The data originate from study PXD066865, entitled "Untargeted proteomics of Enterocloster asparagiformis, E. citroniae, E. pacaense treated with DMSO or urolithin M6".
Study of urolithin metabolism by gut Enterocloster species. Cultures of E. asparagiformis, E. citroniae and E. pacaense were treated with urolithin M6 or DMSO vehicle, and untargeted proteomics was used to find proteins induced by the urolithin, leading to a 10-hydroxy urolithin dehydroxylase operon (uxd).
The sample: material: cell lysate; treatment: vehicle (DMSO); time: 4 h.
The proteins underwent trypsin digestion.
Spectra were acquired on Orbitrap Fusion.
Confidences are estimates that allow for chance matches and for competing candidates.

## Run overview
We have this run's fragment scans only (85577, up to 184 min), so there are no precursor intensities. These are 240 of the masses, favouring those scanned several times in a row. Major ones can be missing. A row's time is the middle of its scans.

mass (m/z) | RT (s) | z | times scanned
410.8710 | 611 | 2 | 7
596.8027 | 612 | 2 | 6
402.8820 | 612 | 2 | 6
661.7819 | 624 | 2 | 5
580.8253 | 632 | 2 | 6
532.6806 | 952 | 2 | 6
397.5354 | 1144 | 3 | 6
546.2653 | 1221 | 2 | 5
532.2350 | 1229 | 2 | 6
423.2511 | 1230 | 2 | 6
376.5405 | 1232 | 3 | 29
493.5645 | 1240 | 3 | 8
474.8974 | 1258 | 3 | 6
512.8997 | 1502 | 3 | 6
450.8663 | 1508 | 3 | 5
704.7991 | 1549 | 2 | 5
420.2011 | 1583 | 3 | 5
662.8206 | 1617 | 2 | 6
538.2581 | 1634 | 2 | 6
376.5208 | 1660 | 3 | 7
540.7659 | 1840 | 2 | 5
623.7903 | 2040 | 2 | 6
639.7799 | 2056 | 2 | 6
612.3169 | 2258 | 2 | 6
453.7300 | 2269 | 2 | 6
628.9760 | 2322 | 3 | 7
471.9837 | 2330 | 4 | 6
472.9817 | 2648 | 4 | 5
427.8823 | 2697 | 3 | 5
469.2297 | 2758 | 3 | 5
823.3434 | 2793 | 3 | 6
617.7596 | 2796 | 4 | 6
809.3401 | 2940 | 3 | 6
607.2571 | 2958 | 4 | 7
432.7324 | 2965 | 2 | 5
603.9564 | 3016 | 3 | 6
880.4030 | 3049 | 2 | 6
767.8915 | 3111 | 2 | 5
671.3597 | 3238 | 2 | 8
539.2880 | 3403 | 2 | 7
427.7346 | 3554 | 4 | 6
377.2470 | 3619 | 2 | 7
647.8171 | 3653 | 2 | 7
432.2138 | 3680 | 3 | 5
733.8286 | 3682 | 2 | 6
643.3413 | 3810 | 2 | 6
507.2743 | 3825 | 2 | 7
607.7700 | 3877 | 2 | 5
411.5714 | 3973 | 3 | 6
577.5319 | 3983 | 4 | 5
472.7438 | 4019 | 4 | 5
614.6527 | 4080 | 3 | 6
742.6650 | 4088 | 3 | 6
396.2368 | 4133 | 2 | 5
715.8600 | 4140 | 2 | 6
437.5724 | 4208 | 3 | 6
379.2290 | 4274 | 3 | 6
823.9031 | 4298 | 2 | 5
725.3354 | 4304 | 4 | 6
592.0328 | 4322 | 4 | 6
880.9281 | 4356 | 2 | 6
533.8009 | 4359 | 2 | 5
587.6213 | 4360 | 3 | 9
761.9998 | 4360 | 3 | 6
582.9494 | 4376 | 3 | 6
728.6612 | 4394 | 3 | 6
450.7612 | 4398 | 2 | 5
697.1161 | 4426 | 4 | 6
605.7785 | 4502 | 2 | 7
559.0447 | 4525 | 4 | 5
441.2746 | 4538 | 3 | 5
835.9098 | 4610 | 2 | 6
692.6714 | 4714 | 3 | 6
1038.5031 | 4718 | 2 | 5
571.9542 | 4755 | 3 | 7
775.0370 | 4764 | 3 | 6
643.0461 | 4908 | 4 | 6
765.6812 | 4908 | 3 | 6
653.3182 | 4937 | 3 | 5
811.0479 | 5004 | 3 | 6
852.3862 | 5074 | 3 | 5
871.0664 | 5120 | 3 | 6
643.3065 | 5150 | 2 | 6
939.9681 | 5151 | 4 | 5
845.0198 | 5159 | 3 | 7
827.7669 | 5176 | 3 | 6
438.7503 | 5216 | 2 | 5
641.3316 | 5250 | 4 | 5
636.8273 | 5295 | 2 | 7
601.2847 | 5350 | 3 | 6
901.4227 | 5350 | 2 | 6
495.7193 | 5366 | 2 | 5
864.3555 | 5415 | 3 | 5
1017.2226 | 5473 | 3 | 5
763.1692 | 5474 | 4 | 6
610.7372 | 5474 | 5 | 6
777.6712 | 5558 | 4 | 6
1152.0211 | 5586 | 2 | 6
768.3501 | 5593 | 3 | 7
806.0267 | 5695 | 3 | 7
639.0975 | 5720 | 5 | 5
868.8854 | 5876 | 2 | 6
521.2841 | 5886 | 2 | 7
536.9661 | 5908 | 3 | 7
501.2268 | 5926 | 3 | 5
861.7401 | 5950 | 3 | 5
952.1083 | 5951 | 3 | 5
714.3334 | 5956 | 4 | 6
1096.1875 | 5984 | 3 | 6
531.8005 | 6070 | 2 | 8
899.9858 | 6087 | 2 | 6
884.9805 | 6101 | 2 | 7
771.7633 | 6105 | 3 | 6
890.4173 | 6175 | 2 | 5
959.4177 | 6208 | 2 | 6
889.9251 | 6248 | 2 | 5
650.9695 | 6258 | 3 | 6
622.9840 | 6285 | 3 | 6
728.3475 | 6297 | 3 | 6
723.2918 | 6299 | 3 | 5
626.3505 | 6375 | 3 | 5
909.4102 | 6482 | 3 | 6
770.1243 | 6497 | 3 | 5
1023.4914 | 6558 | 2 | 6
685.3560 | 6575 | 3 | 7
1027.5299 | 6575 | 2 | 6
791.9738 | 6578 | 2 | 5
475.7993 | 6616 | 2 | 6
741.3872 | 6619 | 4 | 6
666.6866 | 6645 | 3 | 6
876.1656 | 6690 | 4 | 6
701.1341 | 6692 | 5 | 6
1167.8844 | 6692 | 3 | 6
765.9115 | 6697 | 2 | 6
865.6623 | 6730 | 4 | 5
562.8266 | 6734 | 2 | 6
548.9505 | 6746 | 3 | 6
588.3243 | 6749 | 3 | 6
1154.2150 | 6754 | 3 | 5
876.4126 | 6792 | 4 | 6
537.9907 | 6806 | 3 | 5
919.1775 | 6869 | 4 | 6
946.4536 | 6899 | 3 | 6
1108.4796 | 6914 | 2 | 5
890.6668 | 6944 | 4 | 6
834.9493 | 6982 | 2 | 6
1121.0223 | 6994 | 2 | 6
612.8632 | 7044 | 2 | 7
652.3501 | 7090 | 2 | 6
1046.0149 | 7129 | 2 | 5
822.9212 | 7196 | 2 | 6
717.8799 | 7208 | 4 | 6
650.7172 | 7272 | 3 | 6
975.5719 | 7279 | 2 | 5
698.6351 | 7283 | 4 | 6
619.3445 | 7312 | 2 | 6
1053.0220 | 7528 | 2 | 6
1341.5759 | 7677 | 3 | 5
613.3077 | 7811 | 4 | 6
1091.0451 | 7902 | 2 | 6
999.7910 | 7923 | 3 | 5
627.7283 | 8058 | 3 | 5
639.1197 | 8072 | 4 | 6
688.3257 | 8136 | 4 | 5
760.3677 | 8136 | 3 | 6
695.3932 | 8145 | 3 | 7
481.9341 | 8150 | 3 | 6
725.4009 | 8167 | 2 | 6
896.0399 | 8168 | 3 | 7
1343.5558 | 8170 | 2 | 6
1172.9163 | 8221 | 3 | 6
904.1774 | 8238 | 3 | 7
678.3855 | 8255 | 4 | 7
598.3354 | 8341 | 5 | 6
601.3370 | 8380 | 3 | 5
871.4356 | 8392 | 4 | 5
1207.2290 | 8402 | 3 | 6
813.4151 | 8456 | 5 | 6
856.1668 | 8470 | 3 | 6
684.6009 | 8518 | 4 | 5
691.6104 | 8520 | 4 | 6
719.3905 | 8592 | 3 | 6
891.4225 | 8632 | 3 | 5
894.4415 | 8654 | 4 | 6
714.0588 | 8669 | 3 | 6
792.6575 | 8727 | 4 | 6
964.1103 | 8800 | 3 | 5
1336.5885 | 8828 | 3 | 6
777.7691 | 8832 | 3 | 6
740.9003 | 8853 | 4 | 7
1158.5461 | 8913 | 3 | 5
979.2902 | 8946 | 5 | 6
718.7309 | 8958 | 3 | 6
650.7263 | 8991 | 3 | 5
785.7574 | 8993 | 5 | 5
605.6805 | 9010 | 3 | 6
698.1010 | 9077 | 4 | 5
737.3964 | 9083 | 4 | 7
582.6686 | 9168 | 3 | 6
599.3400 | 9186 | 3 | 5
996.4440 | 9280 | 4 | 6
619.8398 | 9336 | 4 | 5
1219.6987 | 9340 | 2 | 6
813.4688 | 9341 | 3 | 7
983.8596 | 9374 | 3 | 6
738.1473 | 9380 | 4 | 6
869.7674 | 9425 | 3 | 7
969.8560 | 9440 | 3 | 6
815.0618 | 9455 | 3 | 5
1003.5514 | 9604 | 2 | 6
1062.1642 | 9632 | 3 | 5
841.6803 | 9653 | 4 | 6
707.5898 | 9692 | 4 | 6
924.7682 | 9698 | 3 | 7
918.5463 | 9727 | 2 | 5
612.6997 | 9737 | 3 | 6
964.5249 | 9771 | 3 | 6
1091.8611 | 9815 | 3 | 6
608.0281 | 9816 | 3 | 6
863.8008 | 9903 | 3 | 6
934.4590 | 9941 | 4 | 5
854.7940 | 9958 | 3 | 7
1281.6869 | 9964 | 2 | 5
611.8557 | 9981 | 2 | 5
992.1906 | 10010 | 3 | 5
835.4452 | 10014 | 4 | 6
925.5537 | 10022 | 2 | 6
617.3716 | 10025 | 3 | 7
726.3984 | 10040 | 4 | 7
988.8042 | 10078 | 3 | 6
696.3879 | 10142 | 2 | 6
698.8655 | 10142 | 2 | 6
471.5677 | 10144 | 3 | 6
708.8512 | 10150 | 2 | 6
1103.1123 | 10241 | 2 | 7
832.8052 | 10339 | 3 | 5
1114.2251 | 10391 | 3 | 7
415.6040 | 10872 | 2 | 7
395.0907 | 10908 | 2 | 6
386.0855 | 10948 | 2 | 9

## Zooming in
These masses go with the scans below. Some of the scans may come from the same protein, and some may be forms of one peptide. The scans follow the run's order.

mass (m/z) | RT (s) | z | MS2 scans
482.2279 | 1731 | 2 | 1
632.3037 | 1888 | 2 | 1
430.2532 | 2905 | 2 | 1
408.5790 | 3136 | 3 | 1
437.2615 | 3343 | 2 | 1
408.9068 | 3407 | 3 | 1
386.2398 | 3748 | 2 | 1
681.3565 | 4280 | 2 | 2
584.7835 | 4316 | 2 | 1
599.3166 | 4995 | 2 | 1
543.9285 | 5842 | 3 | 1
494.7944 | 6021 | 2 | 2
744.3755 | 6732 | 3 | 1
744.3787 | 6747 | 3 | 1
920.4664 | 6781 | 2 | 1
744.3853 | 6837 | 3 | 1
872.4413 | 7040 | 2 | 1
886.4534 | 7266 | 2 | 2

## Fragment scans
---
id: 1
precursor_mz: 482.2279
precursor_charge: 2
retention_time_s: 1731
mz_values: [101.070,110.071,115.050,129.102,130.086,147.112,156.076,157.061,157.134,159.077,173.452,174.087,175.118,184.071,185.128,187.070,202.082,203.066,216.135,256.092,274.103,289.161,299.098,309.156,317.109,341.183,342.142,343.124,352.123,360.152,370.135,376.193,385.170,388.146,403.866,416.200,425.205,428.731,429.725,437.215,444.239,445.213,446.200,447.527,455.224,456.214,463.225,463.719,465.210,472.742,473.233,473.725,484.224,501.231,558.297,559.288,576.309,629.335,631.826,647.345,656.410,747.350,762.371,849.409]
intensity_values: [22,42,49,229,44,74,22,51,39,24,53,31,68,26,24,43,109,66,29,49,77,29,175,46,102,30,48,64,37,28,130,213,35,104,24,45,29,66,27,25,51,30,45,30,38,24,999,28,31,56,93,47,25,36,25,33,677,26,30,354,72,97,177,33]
Candidate: GGSDALSSNR 0.99
From: Gamma-glutamyl phosphate reductase (proA, A0A3E2VFK0, Enterocloster citroniae)
Peak annotations: 115.050 is b2, 157.134 is int AL-CO, 159.077 is int DA-CO, 174.087 is a3, 175.118 is y1, 184.071 is b3-H2O, 185.128 is int AL, 187.070 is int DA, 202.082 is b3, 203.066 is int SD, 256.092 is int SDA-H2O, 274.103 is int SDA, 289.161 is y2, 299.098 is b4-H2O, 317.109 is b4, 360.152 is a5, 370.135 is b5-H2O, 376.193 is y3, 388.146 is b5, 416.200 is y8-H2O(2+), 425.205 is y8(2+), 445.213 is y4-H2O, 446.200 is y4-NH3, 463.225 is y4, 473.233 is a6, 501.231 is b6, 558.297 is y5-H2O, 559.288 is y5-NH3, 576.309 is y5, 629.335 is y6-H2O, 647.345 is y6, 762.371 is y7, 849.409 is y8

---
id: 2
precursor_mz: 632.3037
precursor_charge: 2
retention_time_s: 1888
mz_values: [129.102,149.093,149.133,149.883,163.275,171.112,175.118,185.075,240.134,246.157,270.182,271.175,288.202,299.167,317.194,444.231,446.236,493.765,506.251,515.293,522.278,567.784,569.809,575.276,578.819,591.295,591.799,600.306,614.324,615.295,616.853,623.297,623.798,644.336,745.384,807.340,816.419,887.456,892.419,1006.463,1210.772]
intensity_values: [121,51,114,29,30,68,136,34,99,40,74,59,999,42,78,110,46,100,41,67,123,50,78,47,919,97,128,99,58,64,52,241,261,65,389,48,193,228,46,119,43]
Candidate: EKNM[Oxidation]GLEEAAR 0.99
From: Gamma-glutamyl phosphate reductase (proA, A0A3E2VFK0, Enterocloster citroniae)
Peak annotations: 175.118 is y1, 240.134 is b2-H2O, 246.157 is y2, 317.194 is y3, 446.236 is y4, 567.784 is y10(2+), 575.276 is y5, 600.306 is parent-CH4SO(2+), 623.297 is parent-H2O(2+), 623.798 is parent-H2O(2+)+i, 745.384 is y7, 892.419 is y8, 1006.463 is y9

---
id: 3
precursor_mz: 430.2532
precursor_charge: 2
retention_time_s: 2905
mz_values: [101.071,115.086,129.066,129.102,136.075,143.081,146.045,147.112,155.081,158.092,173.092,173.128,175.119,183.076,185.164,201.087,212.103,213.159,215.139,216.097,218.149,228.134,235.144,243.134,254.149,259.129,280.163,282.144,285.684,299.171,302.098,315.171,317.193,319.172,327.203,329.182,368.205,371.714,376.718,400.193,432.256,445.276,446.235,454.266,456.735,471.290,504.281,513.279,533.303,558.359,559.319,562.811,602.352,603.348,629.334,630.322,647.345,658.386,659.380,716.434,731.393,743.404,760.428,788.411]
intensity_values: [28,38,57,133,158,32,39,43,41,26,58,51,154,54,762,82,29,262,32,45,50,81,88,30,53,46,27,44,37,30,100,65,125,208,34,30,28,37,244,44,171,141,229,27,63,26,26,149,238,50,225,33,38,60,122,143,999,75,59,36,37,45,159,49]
Candidate: VLNTLGSR 0.99
From: a variant or close relative of Gamma-glutamyl phosphate reductase (proA, A0A3E2VFK0, Enterocloster citroniae)
Peak annotations: 158.092 is y1-NH3, 175.119 is y1, 185.164 is a2, 213.159 is b2, 215.139 is int TL, 216.097 is int NT, 228.134 is int LN, 315.171 is y6-H2O(2+), 319.172 is y3, 327.203 is b3, 329.182 is int LNT, 371.714 is y7-H2O(2+), 432.256 is y4, 533.303 is y5, 629.334 is y6-H2O, 630.322 is y6-NH3, 647.345 is y6, 743.404 is y7-NH3, 760.428 is y7

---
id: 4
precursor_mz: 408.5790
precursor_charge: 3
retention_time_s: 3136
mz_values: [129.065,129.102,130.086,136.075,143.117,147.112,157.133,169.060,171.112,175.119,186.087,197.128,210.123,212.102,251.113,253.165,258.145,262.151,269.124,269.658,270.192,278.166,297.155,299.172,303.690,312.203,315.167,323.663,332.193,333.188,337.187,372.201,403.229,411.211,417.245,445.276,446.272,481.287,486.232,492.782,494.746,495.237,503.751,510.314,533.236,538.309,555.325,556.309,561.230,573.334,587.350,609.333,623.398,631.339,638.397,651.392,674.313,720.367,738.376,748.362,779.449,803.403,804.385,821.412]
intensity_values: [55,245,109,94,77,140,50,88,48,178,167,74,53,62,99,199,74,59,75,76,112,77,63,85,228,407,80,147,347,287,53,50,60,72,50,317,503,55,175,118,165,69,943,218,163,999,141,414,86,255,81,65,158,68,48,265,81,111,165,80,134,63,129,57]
Candidate: LRPNGLQIGQK 0.99
From: Gamma-glutamyl phosphate reductase (proA, A0A3E2VFK0, Enterocloster citroniae)
Peak annotations: 129.102 is y1-H2O, 130.086 is y1-NH3, 147.112 is y1, 175.119 is b3-H2O(2+), 253.165 is b2-NH3, 258.145 is y2-NH3, 269.124 is int PNG, 269.658 is b5(2+), 270.192 is b2, 299.172 is int GLQ, 315.167 is y3-NH3, 332.193 is y3, 445.276 is y4, 481.287 is b4, 510.314 is a5, 538.309 is b5, 556.309 is y5-NH3, 573.334 is y5, 623.398 is a6, 651.392 is b6, 779.449 is b7

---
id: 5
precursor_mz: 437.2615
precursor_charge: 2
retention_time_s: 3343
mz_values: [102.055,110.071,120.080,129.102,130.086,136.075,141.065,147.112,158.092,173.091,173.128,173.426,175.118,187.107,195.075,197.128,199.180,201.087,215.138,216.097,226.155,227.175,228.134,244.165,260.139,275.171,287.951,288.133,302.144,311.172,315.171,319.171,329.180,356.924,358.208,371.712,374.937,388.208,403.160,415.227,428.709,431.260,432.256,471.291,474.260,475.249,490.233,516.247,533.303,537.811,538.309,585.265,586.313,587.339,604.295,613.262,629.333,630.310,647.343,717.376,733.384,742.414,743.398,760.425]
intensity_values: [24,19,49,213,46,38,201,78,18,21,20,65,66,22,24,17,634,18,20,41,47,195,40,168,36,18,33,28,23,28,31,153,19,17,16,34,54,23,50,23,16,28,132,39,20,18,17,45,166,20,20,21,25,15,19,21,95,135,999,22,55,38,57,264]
Candidate: ILNTLGSR 0.99
From: Gamma-glutamyl phosphate reductase (proA, A0A3E2VFK0, Enterocloster citroniae)
Peak annotations: 158.092 is y1-NH3, 175.118 is y1, 197.128 is int TL-H2O, 199.180 is a2, 215.138 is int TL, 216.097 is int NT, 227.175 is b2, 228.134 is int LN, 302.144 is y3-NH3, 311.172 is int LNT-H2O, 315.171 is y6-H2O(2+), 319.171 is y3, 329.180 is int LNT, 371.712 is y7-H2O(2+), 415.227 is y4-NH3, 432.256 is y4, 533.303 is y5, 629.333 is y6-H2O, 647.343 is y6, 742.414 is y7-H2O, 743.398 is y7-NH3, 760.425 is y7

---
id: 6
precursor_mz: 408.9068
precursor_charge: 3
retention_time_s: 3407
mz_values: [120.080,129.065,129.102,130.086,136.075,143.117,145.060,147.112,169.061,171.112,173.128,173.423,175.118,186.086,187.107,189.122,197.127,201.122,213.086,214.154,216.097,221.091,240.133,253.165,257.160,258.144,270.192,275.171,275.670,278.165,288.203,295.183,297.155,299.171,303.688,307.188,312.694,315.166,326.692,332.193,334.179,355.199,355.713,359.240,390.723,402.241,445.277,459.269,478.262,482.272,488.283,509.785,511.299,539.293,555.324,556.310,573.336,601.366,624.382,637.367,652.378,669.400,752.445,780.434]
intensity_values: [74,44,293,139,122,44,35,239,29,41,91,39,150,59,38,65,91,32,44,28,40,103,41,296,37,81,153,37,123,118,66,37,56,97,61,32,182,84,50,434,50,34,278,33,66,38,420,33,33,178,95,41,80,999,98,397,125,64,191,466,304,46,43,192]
Relative to scan 4, this peptide measures about 0.98 Da heavier. Recurring here: that scan's b2, y1, y3, y4 and y5. Moved by the same mass: that scan's b4 to 482.272, b5 to 539.293, b6 to 652.378, b7 to 780.434.
Candidate: LRPN[Deamidated]GLQIGQK 0.98
From: Gamma-glutamyl phosphate reductase (proA, A0A3E2VFK0, Enterocloster citroniae)
Peak annotations: 129.102 is y1-H2O, 130.086 is y1-NH3, 143.117 is int GL-CO, 147.112 is y1, 171.112 is int GL, 175.118 is b3-H2O(2+), 186.086 is int GQ, 213.086 is int PN[Deamidated], 253.165 is b2-NH3, 257.160 is y2-H2O, 258.144 is y2-NH3, 270.192 is b2, 275.171 is y2, 299.171 is int GLQ, 315.166 is y3-NH3, 326.692 is b6(2+), 332.193 is y3, 390.723 is b7(2+), 445.277 is y4, 478.262 is y9(2+), 482.272 is b4, 511.299 is a5, 539.293 is b5, 556.310 is y10(2+), 573.336 is y5, 624.382 is a6, 652.378 is b6, 752.445 is a7, 780.434 is b7

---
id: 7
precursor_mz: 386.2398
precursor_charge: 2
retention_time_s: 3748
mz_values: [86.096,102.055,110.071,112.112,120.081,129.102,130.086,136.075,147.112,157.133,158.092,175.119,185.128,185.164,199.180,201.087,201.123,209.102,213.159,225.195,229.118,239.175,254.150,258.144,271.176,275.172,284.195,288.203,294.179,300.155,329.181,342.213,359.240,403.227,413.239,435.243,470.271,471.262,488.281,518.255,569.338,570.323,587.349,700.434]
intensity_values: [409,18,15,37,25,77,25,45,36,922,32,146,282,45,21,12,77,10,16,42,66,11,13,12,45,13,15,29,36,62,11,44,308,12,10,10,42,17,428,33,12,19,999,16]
Candidate: AIVEALR 0.99
From: Gamma-glutamyl phosphate reductase (proA, A0A3E2VFK0, Enterocloster citroniae)
Peak annotations: 86.096 is imm L/I, 102.055 is imm E, 157.133 is a2, 158.092 is y1-NH3, 175.119 is y1, 185.128 is b2, 185.164 is int IV-CO, 201.087 is int EA, 201.123 is int VE-CO, 213.159 is int IV, 229.118 is int VE, 271.176 is y2-NH3, 284.195 is b3, 288.203 is y2, 294.179 is y5(2+), 300.155 is int VEA, 342.213 is y3-NH3, 359.240 is y3, 413.239 is b4, 470.271 is y4-H2O, 488.281 is y4, 569.338 is y5-H2O, 570.323 is y5-NH3, 587.349 is y5, 700.434 is y6

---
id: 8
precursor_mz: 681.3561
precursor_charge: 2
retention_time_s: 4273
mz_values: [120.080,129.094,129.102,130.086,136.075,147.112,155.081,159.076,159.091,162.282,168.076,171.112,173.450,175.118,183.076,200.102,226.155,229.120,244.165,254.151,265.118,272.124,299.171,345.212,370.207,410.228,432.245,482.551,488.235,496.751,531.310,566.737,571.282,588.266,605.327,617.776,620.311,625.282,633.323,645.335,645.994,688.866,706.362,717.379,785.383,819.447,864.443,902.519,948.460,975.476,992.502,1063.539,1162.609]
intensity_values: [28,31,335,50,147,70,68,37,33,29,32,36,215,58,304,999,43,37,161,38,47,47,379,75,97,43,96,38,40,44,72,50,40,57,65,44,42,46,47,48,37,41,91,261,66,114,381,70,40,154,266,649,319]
Candidate: AQVAQFGEVSTPK 0.99
From: MBL fold metallo-hydrolase (WMQ36_21090, A0ABV1DCT9, Enterocloster hominis)
Peak annotations: 120.080 is imm F, 129.102 is y1-H2O, 130.086 is y1-NH3, 147.112 is y1, 171.112 is int VA, 183.076 is b2-NH3, 200.102 is b2, 226.155 is y2-H2O, 229.120 is int EV, 244.165 is y2, 299.171 is b3, 345.212 is y3, 370.207 is b4, 432.245 is y4, 488.235 is y9-NH3(2+), 496.751 is y9(2+), 531.310 is y5, 645.335 is b6, 717.379 is y7, 864.443 is y8, 975.476 is y9-NH3, 992.502 is y9, 1063.539 is y10, 1162.609 is y11

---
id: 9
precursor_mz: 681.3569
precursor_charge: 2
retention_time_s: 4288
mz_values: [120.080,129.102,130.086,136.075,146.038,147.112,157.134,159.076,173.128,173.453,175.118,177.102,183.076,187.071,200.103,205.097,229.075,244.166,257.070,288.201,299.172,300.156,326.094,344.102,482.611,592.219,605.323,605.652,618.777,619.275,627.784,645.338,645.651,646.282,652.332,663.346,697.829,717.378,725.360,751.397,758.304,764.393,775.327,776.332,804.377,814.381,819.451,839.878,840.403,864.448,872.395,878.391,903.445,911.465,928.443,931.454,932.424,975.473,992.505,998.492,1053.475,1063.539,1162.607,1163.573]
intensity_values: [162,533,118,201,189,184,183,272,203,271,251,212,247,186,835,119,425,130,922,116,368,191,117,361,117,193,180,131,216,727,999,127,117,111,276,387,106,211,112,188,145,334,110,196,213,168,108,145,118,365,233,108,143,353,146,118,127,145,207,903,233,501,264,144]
The same precursor as scan 8 and at about the same time. Recurring here: scan 8's b6, y1, y2, y7, y8, y9, y10 and y11.
Candidate: AQVAQFGEVSTPK 0.99
From: MBL fold metallo-hydrolase (WMQ36_21090, A0ABV1DCT9, Enterocloster hominis)
Peak annotations: 120.080 is imm F, 129.102 is y1-H2O, 130.086 is y1-NH3, 147.112 is y1, 183.076 is b2-NH3, 200.103 is b2, 244.166 is y2, 299.172 is b3, 645.338 is b6, 717.378 is y7, 814.381 is b8-NH3, 864.448 is y8, 975.473 is y9-NH3, 992.505 is y9, 1063.539 is y10, 1162.607 is y11

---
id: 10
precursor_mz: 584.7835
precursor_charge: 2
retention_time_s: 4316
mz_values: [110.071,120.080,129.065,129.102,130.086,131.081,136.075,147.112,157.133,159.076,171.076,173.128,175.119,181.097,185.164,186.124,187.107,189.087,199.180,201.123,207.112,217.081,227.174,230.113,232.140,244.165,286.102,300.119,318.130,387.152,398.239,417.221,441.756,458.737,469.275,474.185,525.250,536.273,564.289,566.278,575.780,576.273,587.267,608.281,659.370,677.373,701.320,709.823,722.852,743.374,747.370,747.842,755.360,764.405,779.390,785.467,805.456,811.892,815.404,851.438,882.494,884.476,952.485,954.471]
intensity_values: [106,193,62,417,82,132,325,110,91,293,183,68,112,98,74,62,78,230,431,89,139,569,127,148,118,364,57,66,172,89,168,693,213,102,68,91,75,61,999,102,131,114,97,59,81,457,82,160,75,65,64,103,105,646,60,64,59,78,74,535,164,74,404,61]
Candidate: TDTSSLFGQGR 0.99
From: MBL fold metallo-hydrolase (WMQ36_21090, A0ABV1DCT9, Enterocloster hominis)
Peak annotations: 120.080 is imm F, 173.128 is int SL-CO, 175.119 is y1, 189.087 is a2, 201.123 is int SL, 217.081 is b2, 232.140 is y2, 300.119 is b3-H2O, 318.130 is b3, 387.152 is b4-H2O, 417.221 is y4, 474.185 is b5-H2O, 525.250 is y10-H2O(2+), 564.289 is y5, 575.780 is parent-H2O(2+), 576.273 is parent-NH3(2+), 587.267 is b6-H2O, 677.373 is y6, 764.405 is y7, 851.438 is y8, 952.485 is y9

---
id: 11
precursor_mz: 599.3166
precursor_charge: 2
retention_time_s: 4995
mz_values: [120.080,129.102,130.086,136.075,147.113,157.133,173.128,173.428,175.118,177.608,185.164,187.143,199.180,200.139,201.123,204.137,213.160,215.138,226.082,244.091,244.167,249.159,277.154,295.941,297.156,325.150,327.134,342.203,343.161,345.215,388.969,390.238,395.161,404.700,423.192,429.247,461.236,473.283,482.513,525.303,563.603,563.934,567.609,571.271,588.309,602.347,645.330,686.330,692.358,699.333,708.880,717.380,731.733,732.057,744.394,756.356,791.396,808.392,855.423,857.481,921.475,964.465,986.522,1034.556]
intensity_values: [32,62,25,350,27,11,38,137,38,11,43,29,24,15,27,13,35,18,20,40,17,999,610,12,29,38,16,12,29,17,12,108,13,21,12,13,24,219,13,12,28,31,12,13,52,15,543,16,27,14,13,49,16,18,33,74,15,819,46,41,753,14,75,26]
Candidate: YIIYGDGQIR 0.99
From: Gamma-glutamyl phosphate reductase (proA, A0A3E2VFK0, Enterocloster citroniae)
Peak annotations: 136.075 is imm Y, 175.118 is y1, 249.159 is a2, 277.154 is b2, 390.238 is b3, 404.700 is y7(2+), 473.283 is y4, 588.309 is y5, 645.330 is y6, 808.392 is y7, 921.475 is y8, 1034.556 is y9

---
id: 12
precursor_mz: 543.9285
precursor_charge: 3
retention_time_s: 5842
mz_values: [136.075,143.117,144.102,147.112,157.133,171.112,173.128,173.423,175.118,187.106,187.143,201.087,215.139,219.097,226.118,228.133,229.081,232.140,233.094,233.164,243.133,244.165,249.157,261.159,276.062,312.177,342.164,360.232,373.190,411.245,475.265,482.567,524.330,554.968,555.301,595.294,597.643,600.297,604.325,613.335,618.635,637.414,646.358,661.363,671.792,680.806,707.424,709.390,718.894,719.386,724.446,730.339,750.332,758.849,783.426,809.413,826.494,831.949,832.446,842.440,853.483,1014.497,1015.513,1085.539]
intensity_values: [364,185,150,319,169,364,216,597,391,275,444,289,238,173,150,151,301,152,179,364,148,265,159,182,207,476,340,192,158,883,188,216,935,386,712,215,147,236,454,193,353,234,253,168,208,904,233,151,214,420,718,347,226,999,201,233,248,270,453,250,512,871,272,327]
Candidate: IGVC[+58.0055]NAC[+58.0055]ESLLVHR 0.90
From: Gamma-glutamyl phosphate reductase (proA, A0A3E2VFK0, Enterocloster citroniae)
Peak annotations: 143.117 is a2, 171.112 is b2, 175.118 is y1, 276.062 is int C[+58.0055]N, 312.177 is y2, 411.245 is y3, 524.330 is y4, 600.297 is y10(2+), 637.414 is y5, 671.792 is y11-H2O(2+), 680.806 is y11(2+), 707.424 is y6-NH3, 724.446 is y6, 730.339 is y12(2+), 750.332 is y13-NH3(2+), 758.849 is y13(2+), 853.483 is y7, 1014.497 is y8, 1085.539 is y9

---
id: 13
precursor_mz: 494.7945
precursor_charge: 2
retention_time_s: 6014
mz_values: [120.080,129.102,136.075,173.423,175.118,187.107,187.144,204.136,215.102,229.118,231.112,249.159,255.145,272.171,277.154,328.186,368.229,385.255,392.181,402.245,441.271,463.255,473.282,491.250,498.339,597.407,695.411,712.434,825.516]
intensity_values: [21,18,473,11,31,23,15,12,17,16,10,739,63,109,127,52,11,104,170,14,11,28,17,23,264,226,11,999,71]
Candidate: YIDVLIPR 0.99
From: Gamma-glutamyl phosphate reductase (proA, A0A3E2VFK0, Enterocloster citroniae)
Peak annotations: 136.075 is imm Y, 175.118 is y1, 187.107 is int DV-CO, 215.102 is int DV, 229.118 is int ID, 249.159 is a2, 255.145 is y2-NH3, 272.171 is y2, 277.154 is b2, 328.186 is int IDV, 368.229 is y3-NH3, 385.255 is y3, 392.181 is b3, 441.271 is int IDVL, 463.255 is a4, 491.250 is b4, 498.339 is y4, 597.407 is y5, 695.411 is y6-NH3, 712.434 is y6, 825.516 is y7

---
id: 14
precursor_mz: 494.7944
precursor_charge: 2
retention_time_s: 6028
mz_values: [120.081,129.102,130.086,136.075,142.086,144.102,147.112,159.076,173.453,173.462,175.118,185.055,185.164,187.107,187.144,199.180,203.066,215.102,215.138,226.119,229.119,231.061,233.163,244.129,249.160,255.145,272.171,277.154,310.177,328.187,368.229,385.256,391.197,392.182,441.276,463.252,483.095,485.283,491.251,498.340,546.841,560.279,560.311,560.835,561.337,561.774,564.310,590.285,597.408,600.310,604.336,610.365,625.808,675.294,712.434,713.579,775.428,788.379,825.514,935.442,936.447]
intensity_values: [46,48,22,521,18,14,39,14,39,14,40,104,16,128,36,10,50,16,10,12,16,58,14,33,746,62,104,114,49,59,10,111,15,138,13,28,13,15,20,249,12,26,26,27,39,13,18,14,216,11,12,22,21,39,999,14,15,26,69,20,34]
Same precursor as scan 13 and at about the same time. Recurring here: scan 13's b4, y1, y2, y3, y4, y5, y6 and y7.
Candidate: YIDVLIPR 0.99
From: Gamma-glutamyl phosphate reductase (proA, A0A3E2VFK0, Enterocloster citroniae)
Peak annotations: 136.075 is imm Y, 175.118 is y1, 187.107 is int DV-CO, 215.102 is int DV, 229.119 is int ID, 249.160 is a2, 255.145 is y2-NH3, 272.171 is y2, 277.154 is b2, 328.187 is int IDV, 368.229 is y3-NH3, 385.256 is y3, 392.182 is b3, 463.252 is a4, 491.251 is b4, 498.340 is y4, 597.408 is y5, 604.336 is b5, 712.434 is y6, 825.514 is y7

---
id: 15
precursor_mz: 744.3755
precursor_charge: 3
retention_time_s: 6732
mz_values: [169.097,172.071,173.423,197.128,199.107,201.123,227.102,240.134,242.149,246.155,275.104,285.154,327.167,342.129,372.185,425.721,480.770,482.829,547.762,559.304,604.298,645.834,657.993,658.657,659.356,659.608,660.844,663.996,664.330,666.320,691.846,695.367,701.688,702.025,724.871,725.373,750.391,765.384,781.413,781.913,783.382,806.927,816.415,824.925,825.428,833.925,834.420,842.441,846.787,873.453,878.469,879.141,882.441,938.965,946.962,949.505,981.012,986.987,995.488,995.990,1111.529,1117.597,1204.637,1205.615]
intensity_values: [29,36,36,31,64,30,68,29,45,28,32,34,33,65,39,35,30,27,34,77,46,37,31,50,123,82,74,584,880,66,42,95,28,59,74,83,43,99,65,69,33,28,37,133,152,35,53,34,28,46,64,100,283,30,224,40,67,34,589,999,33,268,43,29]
Candidate: AGLPEDSLQLIEDTSRETTR 0.99
From: a variant or close relative of Gamma-glutamyl phosphate reductase (proA, A0A3E2VFK0, Enterocloster citroniae)
Peak annotations: 242.149 is b3, 342.129 is int PED, 425.721 is y7(2+), 547.762 is y9(2+), 604.298 is y10(2+), 660.844 is y11(2+), 663.996 is y17(3+), 664.330 is y17(3+)+i, 701.688 is y18(3+), 702.025 is y18(3+)+i, 724.871 is y12(2+), 725.373 is y12(2+)+i, 765.384 is b8-H2O, 781.413 is y13(2+), 781.913 is y13(2+)+i, 783.382 is b8, 816.415 is y14-NH3(2+), 824.925 is y14(2+), 825.428 is y14(2+)+i, 882.441 is y15(2+), 946.962 is y16(2+), 995.488 is y17(2+), 995.990 is y17(2+)+i

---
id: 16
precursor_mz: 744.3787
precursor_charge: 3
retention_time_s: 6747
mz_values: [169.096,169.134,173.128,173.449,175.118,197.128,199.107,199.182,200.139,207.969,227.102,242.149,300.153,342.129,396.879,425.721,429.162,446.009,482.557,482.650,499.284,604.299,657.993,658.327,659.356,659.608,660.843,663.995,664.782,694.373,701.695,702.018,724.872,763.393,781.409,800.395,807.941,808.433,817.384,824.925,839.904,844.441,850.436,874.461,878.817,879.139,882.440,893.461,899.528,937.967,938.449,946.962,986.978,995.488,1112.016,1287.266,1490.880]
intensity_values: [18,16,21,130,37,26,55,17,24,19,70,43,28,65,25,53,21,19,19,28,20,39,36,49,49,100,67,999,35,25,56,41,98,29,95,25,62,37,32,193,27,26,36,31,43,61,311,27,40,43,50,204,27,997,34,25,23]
Same precursor as scan 15 and at about the same time. The peaks in common include scan 15's y11(2+), y12(2+), y13(2+), y14(2+), y15(2+), y16(2+), y17(2+) and y17(3+).
Candidate: AGLPEDSLQLIEDTSRETTR 0.99
From: a variant or close relative of Gamma-glutamyl phosphate reductase (proA, A0A3E2VFK0, Enterocloster citroniae)
Peak annotations: 175.118 is y1, 199.107 is int PE-CO, 227.102 is int PE, 242.149 is b3, 342.129 is int PED, 425.721 is y7(2+), 429.162 is int PEDS, 604.299 is y10(2+), 660.843 is y11(2+), 663.995 is y17(3+), 724.872 is y12(2+), 781.409 is y13(2+), 824.925 is y14(2+), 850.436 is y7, 882.440 is y15(2+), 937.967 is y16-H2O(2+), 938.449 is y16-NH3(2+), 946.962 is y16(2+), 986.978 is y17-NH3(2+), 995.488 is y17(2+)

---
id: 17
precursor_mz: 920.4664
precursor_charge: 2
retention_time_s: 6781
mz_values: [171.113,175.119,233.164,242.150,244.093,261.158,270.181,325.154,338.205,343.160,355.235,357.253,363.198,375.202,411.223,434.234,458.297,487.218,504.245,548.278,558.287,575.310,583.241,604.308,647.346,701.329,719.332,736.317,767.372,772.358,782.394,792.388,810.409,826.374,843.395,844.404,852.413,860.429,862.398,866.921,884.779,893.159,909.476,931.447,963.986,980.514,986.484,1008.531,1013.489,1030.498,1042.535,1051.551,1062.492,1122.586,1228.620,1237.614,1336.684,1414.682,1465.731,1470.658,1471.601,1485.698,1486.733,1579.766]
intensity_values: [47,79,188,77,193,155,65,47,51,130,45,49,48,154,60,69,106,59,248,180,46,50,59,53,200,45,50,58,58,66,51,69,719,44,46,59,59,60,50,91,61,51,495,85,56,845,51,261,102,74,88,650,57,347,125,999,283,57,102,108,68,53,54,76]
Candidate: FLNEVDAAAVYVNASTR 0.99
From: Gamma-glutamyl phosphate reductase (proA, A0A3E2VFK0, Enterocloster citroniae)
Peak annotations: 171.113 is int AV, 175.119 is y1, 233.164 is a2, 242.150 is int AAV, 244.093 is int NE, 261.158 is b2, 343.160 is int NEV, 363.198 is y3, 375.202 is b3, 434.234 is y4, 487.218 is b4-NH3, 504.245 is b4, 548.278 is y5, 647.346 is y6, 810.409 is y7, 909.476 is y8, 931.447 is b9, 980.514 is y9, 1013.489 is b10-NH3, 1051.551 is y10, 1122.586 is y11, 1237.614 is y12, 1336.684 is y13, 1465.731 is y14, 1579.766 is y15

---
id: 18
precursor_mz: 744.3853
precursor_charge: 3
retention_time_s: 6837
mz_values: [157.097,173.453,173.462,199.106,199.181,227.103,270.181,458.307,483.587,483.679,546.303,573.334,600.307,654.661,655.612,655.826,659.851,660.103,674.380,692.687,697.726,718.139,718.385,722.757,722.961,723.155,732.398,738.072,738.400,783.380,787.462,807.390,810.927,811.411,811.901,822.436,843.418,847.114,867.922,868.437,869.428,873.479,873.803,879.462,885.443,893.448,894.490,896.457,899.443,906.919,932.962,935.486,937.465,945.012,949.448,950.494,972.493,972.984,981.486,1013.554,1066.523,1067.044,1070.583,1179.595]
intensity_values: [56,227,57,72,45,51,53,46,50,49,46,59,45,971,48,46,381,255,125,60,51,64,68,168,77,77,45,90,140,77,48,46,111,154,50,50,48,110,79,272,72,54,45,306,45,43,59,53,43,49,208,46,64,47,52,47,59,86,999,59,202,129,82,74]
Candidate: VGLPEDSLQLIEDTSRETTK 0.99
From: Gamma-glutamyl phosphate reductase (proA, A0A3E2VFK0, Enterocloster citroniae)
Peak annotations: 157.097 is b2, 270.181 is b3, 654.661 is y17(3+), 810.927 is y14(2+), 811.411 is b8, 822.436 is y7, 868.437 is y15(2+), 932.962 is y16(2+), 937.465 is y8, 972.493 is y17-H2O(2+), 972.984 is y17-NH3(2+), 981.486 is y17(2+), 1066.523 is y19(2+), 1179.595 is y10

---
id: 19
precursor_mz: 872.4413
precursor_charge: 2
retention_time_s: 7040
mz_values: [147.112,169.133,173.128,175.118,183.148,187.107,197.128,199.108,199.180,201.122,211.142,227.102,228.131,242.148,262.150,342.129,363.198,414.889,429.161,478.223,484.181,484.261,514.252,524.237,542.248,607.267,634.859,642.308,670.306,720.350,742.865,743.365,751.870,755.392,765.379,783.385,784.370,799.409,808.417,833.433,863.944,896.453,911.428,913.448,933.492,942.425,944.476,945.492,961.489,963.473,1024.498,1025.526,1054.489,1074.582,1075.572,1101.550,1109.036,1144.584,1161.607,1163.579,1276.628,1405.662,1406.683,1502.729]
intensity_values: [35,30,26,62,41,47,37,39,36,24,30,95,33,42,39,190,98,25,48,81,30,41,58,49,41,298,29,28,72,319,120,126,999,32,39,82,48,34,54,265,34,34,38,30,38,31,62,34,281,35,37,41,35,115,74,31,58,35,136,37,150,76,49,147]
Against scan 15, this peptide measures about 487.24 Da lighter. Recurring here: that scan's b3 and b8. Shifted by that mass, divided by the ion's charge: scan 15's y17(2+) to 751.870 (y13(2+) here).
Candidate: AGLPEDSLQLIEDTSR 0.99
From: a variant or close relative of Gamma-glutamyl phosphate reductase (proA, A0A3E2VFK0, Enterocloster citroniae)
Peak annotations: 173.128 is int SL-CO, 175.118 is y1, 183.148 is int LP-CO, 199.108 is int PE-CO, 201.122 is int SL, 211.142 is int LP, 227.102 is int PE, 242.148 is b3, 262.150 is y2, 342.129 is int PED, 363.198 is y3, 429.161 is int PEDS, 478.223 is y4, 542.248 is int PEDSL, 607.267 is y5, 642.308 is a7, 670.306 is b7, 720.350 is y6, 742.865 is y13-H2O(2+), 743.365 is y13-NH3(2+), 751.870 is y13(2+), 755.392 is a8, 765.379 is b8-H2O, 783.385 is b8, 799.409 is y14-H2O(2+), 808.417 is y14(2+), 833.433 is y7, 944.476 is y8-NH3, 961.489 is y8, 1074.582 is y9, 1144.584 is y10-NH3, 1161.607 is y10, 1276.628 is y11, 1405.662 is y12, 1502.729 is y13

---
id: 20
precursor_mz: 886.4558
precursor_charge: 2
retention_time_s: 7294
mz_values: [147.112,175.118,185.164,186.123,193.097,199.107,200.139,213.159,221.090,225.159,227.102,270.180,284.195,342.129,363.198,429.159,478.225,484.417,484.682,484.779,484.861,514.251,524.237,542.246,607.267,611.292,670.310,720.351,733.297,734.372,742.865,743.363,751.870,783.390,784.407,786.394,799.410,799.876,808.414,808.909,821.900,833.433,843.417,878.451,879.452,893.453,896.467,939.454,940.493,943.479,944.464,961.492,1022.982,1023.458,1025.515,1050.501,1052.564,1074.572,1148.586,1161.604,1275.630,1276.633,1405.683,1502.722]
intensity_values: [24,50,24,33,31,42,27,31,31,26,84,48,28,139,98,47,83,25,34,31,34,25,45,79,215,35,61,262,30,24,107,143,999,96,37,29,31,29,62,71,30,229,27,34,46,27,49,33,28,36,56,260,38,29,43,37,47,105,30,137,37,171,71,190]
Against scan 18, this peptide measures about 459.24 Da lighter. Shared peaks include that scan's b3. Moved by the same mass, divided by the ion's charge: scan 18's y7 to 363.198 (y3 here), y8 to 478.225 (y4 here), y10 to 720.351 (y6 here), y17(2+) to 751.870 (y13(2+) here).
Candidate: VGLPEDSLQLIEDTSR 0.99
From: Gamma-glutamyl phosphate reductase (proA, A0A3E2VFK0, Enterocloster citroniae)
Peak annotations: 175.118 is y1, 199.107 is int PE-CO, 227.102 is int PE, 270.180 is b3, 342.129 is int PED, 363.198 is y3, 429.159 is int PEDS, 478.225 is y4, 542.246 is int PEDSL, 607.267 is y5, 611.292 is b6, 720.351 is y6, 742.865 is y13-H2O(2+), 743.363 is y13-NH3(2+), 751.870 is y13(2+), 799.410 is y14-H2O(2+), 808.414 is y14(2+), 808.909 is y14(2+)+i, 833.433 is y7, 943.479 is y8-H2O, 944.464 is y8-NH3, 961.492 is y8, 1052.564 is b10, 1074.572 is y9, 1161.604 is y10, 1276.633 is y11, 1405.683 is y12, 1502.722 is y13

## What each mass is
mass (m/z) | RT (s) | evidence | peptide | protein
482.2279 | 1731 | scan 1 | GGSDALSSNR | proA
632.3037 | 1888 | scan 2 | EKNM[Oxidation]GLEEAAR | proA
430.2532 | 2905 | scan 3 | VLNTLGSR | a variant or close relative of proA
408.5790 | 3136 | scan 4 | LRPNGLQIGQK | proA
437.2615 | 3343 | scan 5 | ILNTLGSR | proA
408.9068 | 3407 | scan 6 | LRPN[Deamidated]GLQIGQK | proA
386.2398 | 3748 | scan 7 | AIVEALR | proA
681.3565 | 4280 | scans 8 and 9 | AQVAQFGEVSTPK | MBL fold metallo-hydrolase (A0ABV1DCT9)
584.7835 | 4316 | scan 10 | TDTSSLFGQGR | MBL fold metallo-hydrolase (A0ABV1DCT9)
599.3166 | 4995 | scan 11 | YIIYGDGQIR | proA
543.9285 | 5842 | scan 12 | IGVC[+58.0055]NAC[+58.0055]ESLLVHR | proA
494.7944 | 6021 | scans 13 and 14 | YIDVLIPR | proA
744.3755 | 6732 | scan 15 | AGLPEDSLQLIEDTSRETTR | a variant or close relative of proA
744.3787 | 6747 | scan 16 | AGLPEDSLQLIEDTSRETTR | a variant or close relative of proA
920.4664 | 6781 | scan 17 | FLNEVDAAAVYVNASTR | proA
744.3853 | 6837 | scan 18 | VGLPEDSLQLIEDTSRETTK | proA
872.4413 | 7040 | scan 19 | AGLPEDSLQLIEDTSR | a variant or close relative of proA
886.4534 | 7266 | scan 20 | VGLPEDSLQLIEDTSR | proA

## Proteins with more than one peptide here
- Scans 1, 2, 3, 4, 5, 6, 7, 11, 12, 13, 14, 15, 16, 17, 18, 19 and 20: 14 peptides of Gamma-glutamyl phosphate reductase (proA, A0A3E2VFK0, Enterocloster citroniae) or of its close relatives.
- Scans 8, 9 and 10: 2 peptides of MBL fold metallo-hydrolase (WMQ36_21090, A0ABV1DCT9, Enterocloster hominis). These scans cover residues 140-163 of its 429 residues.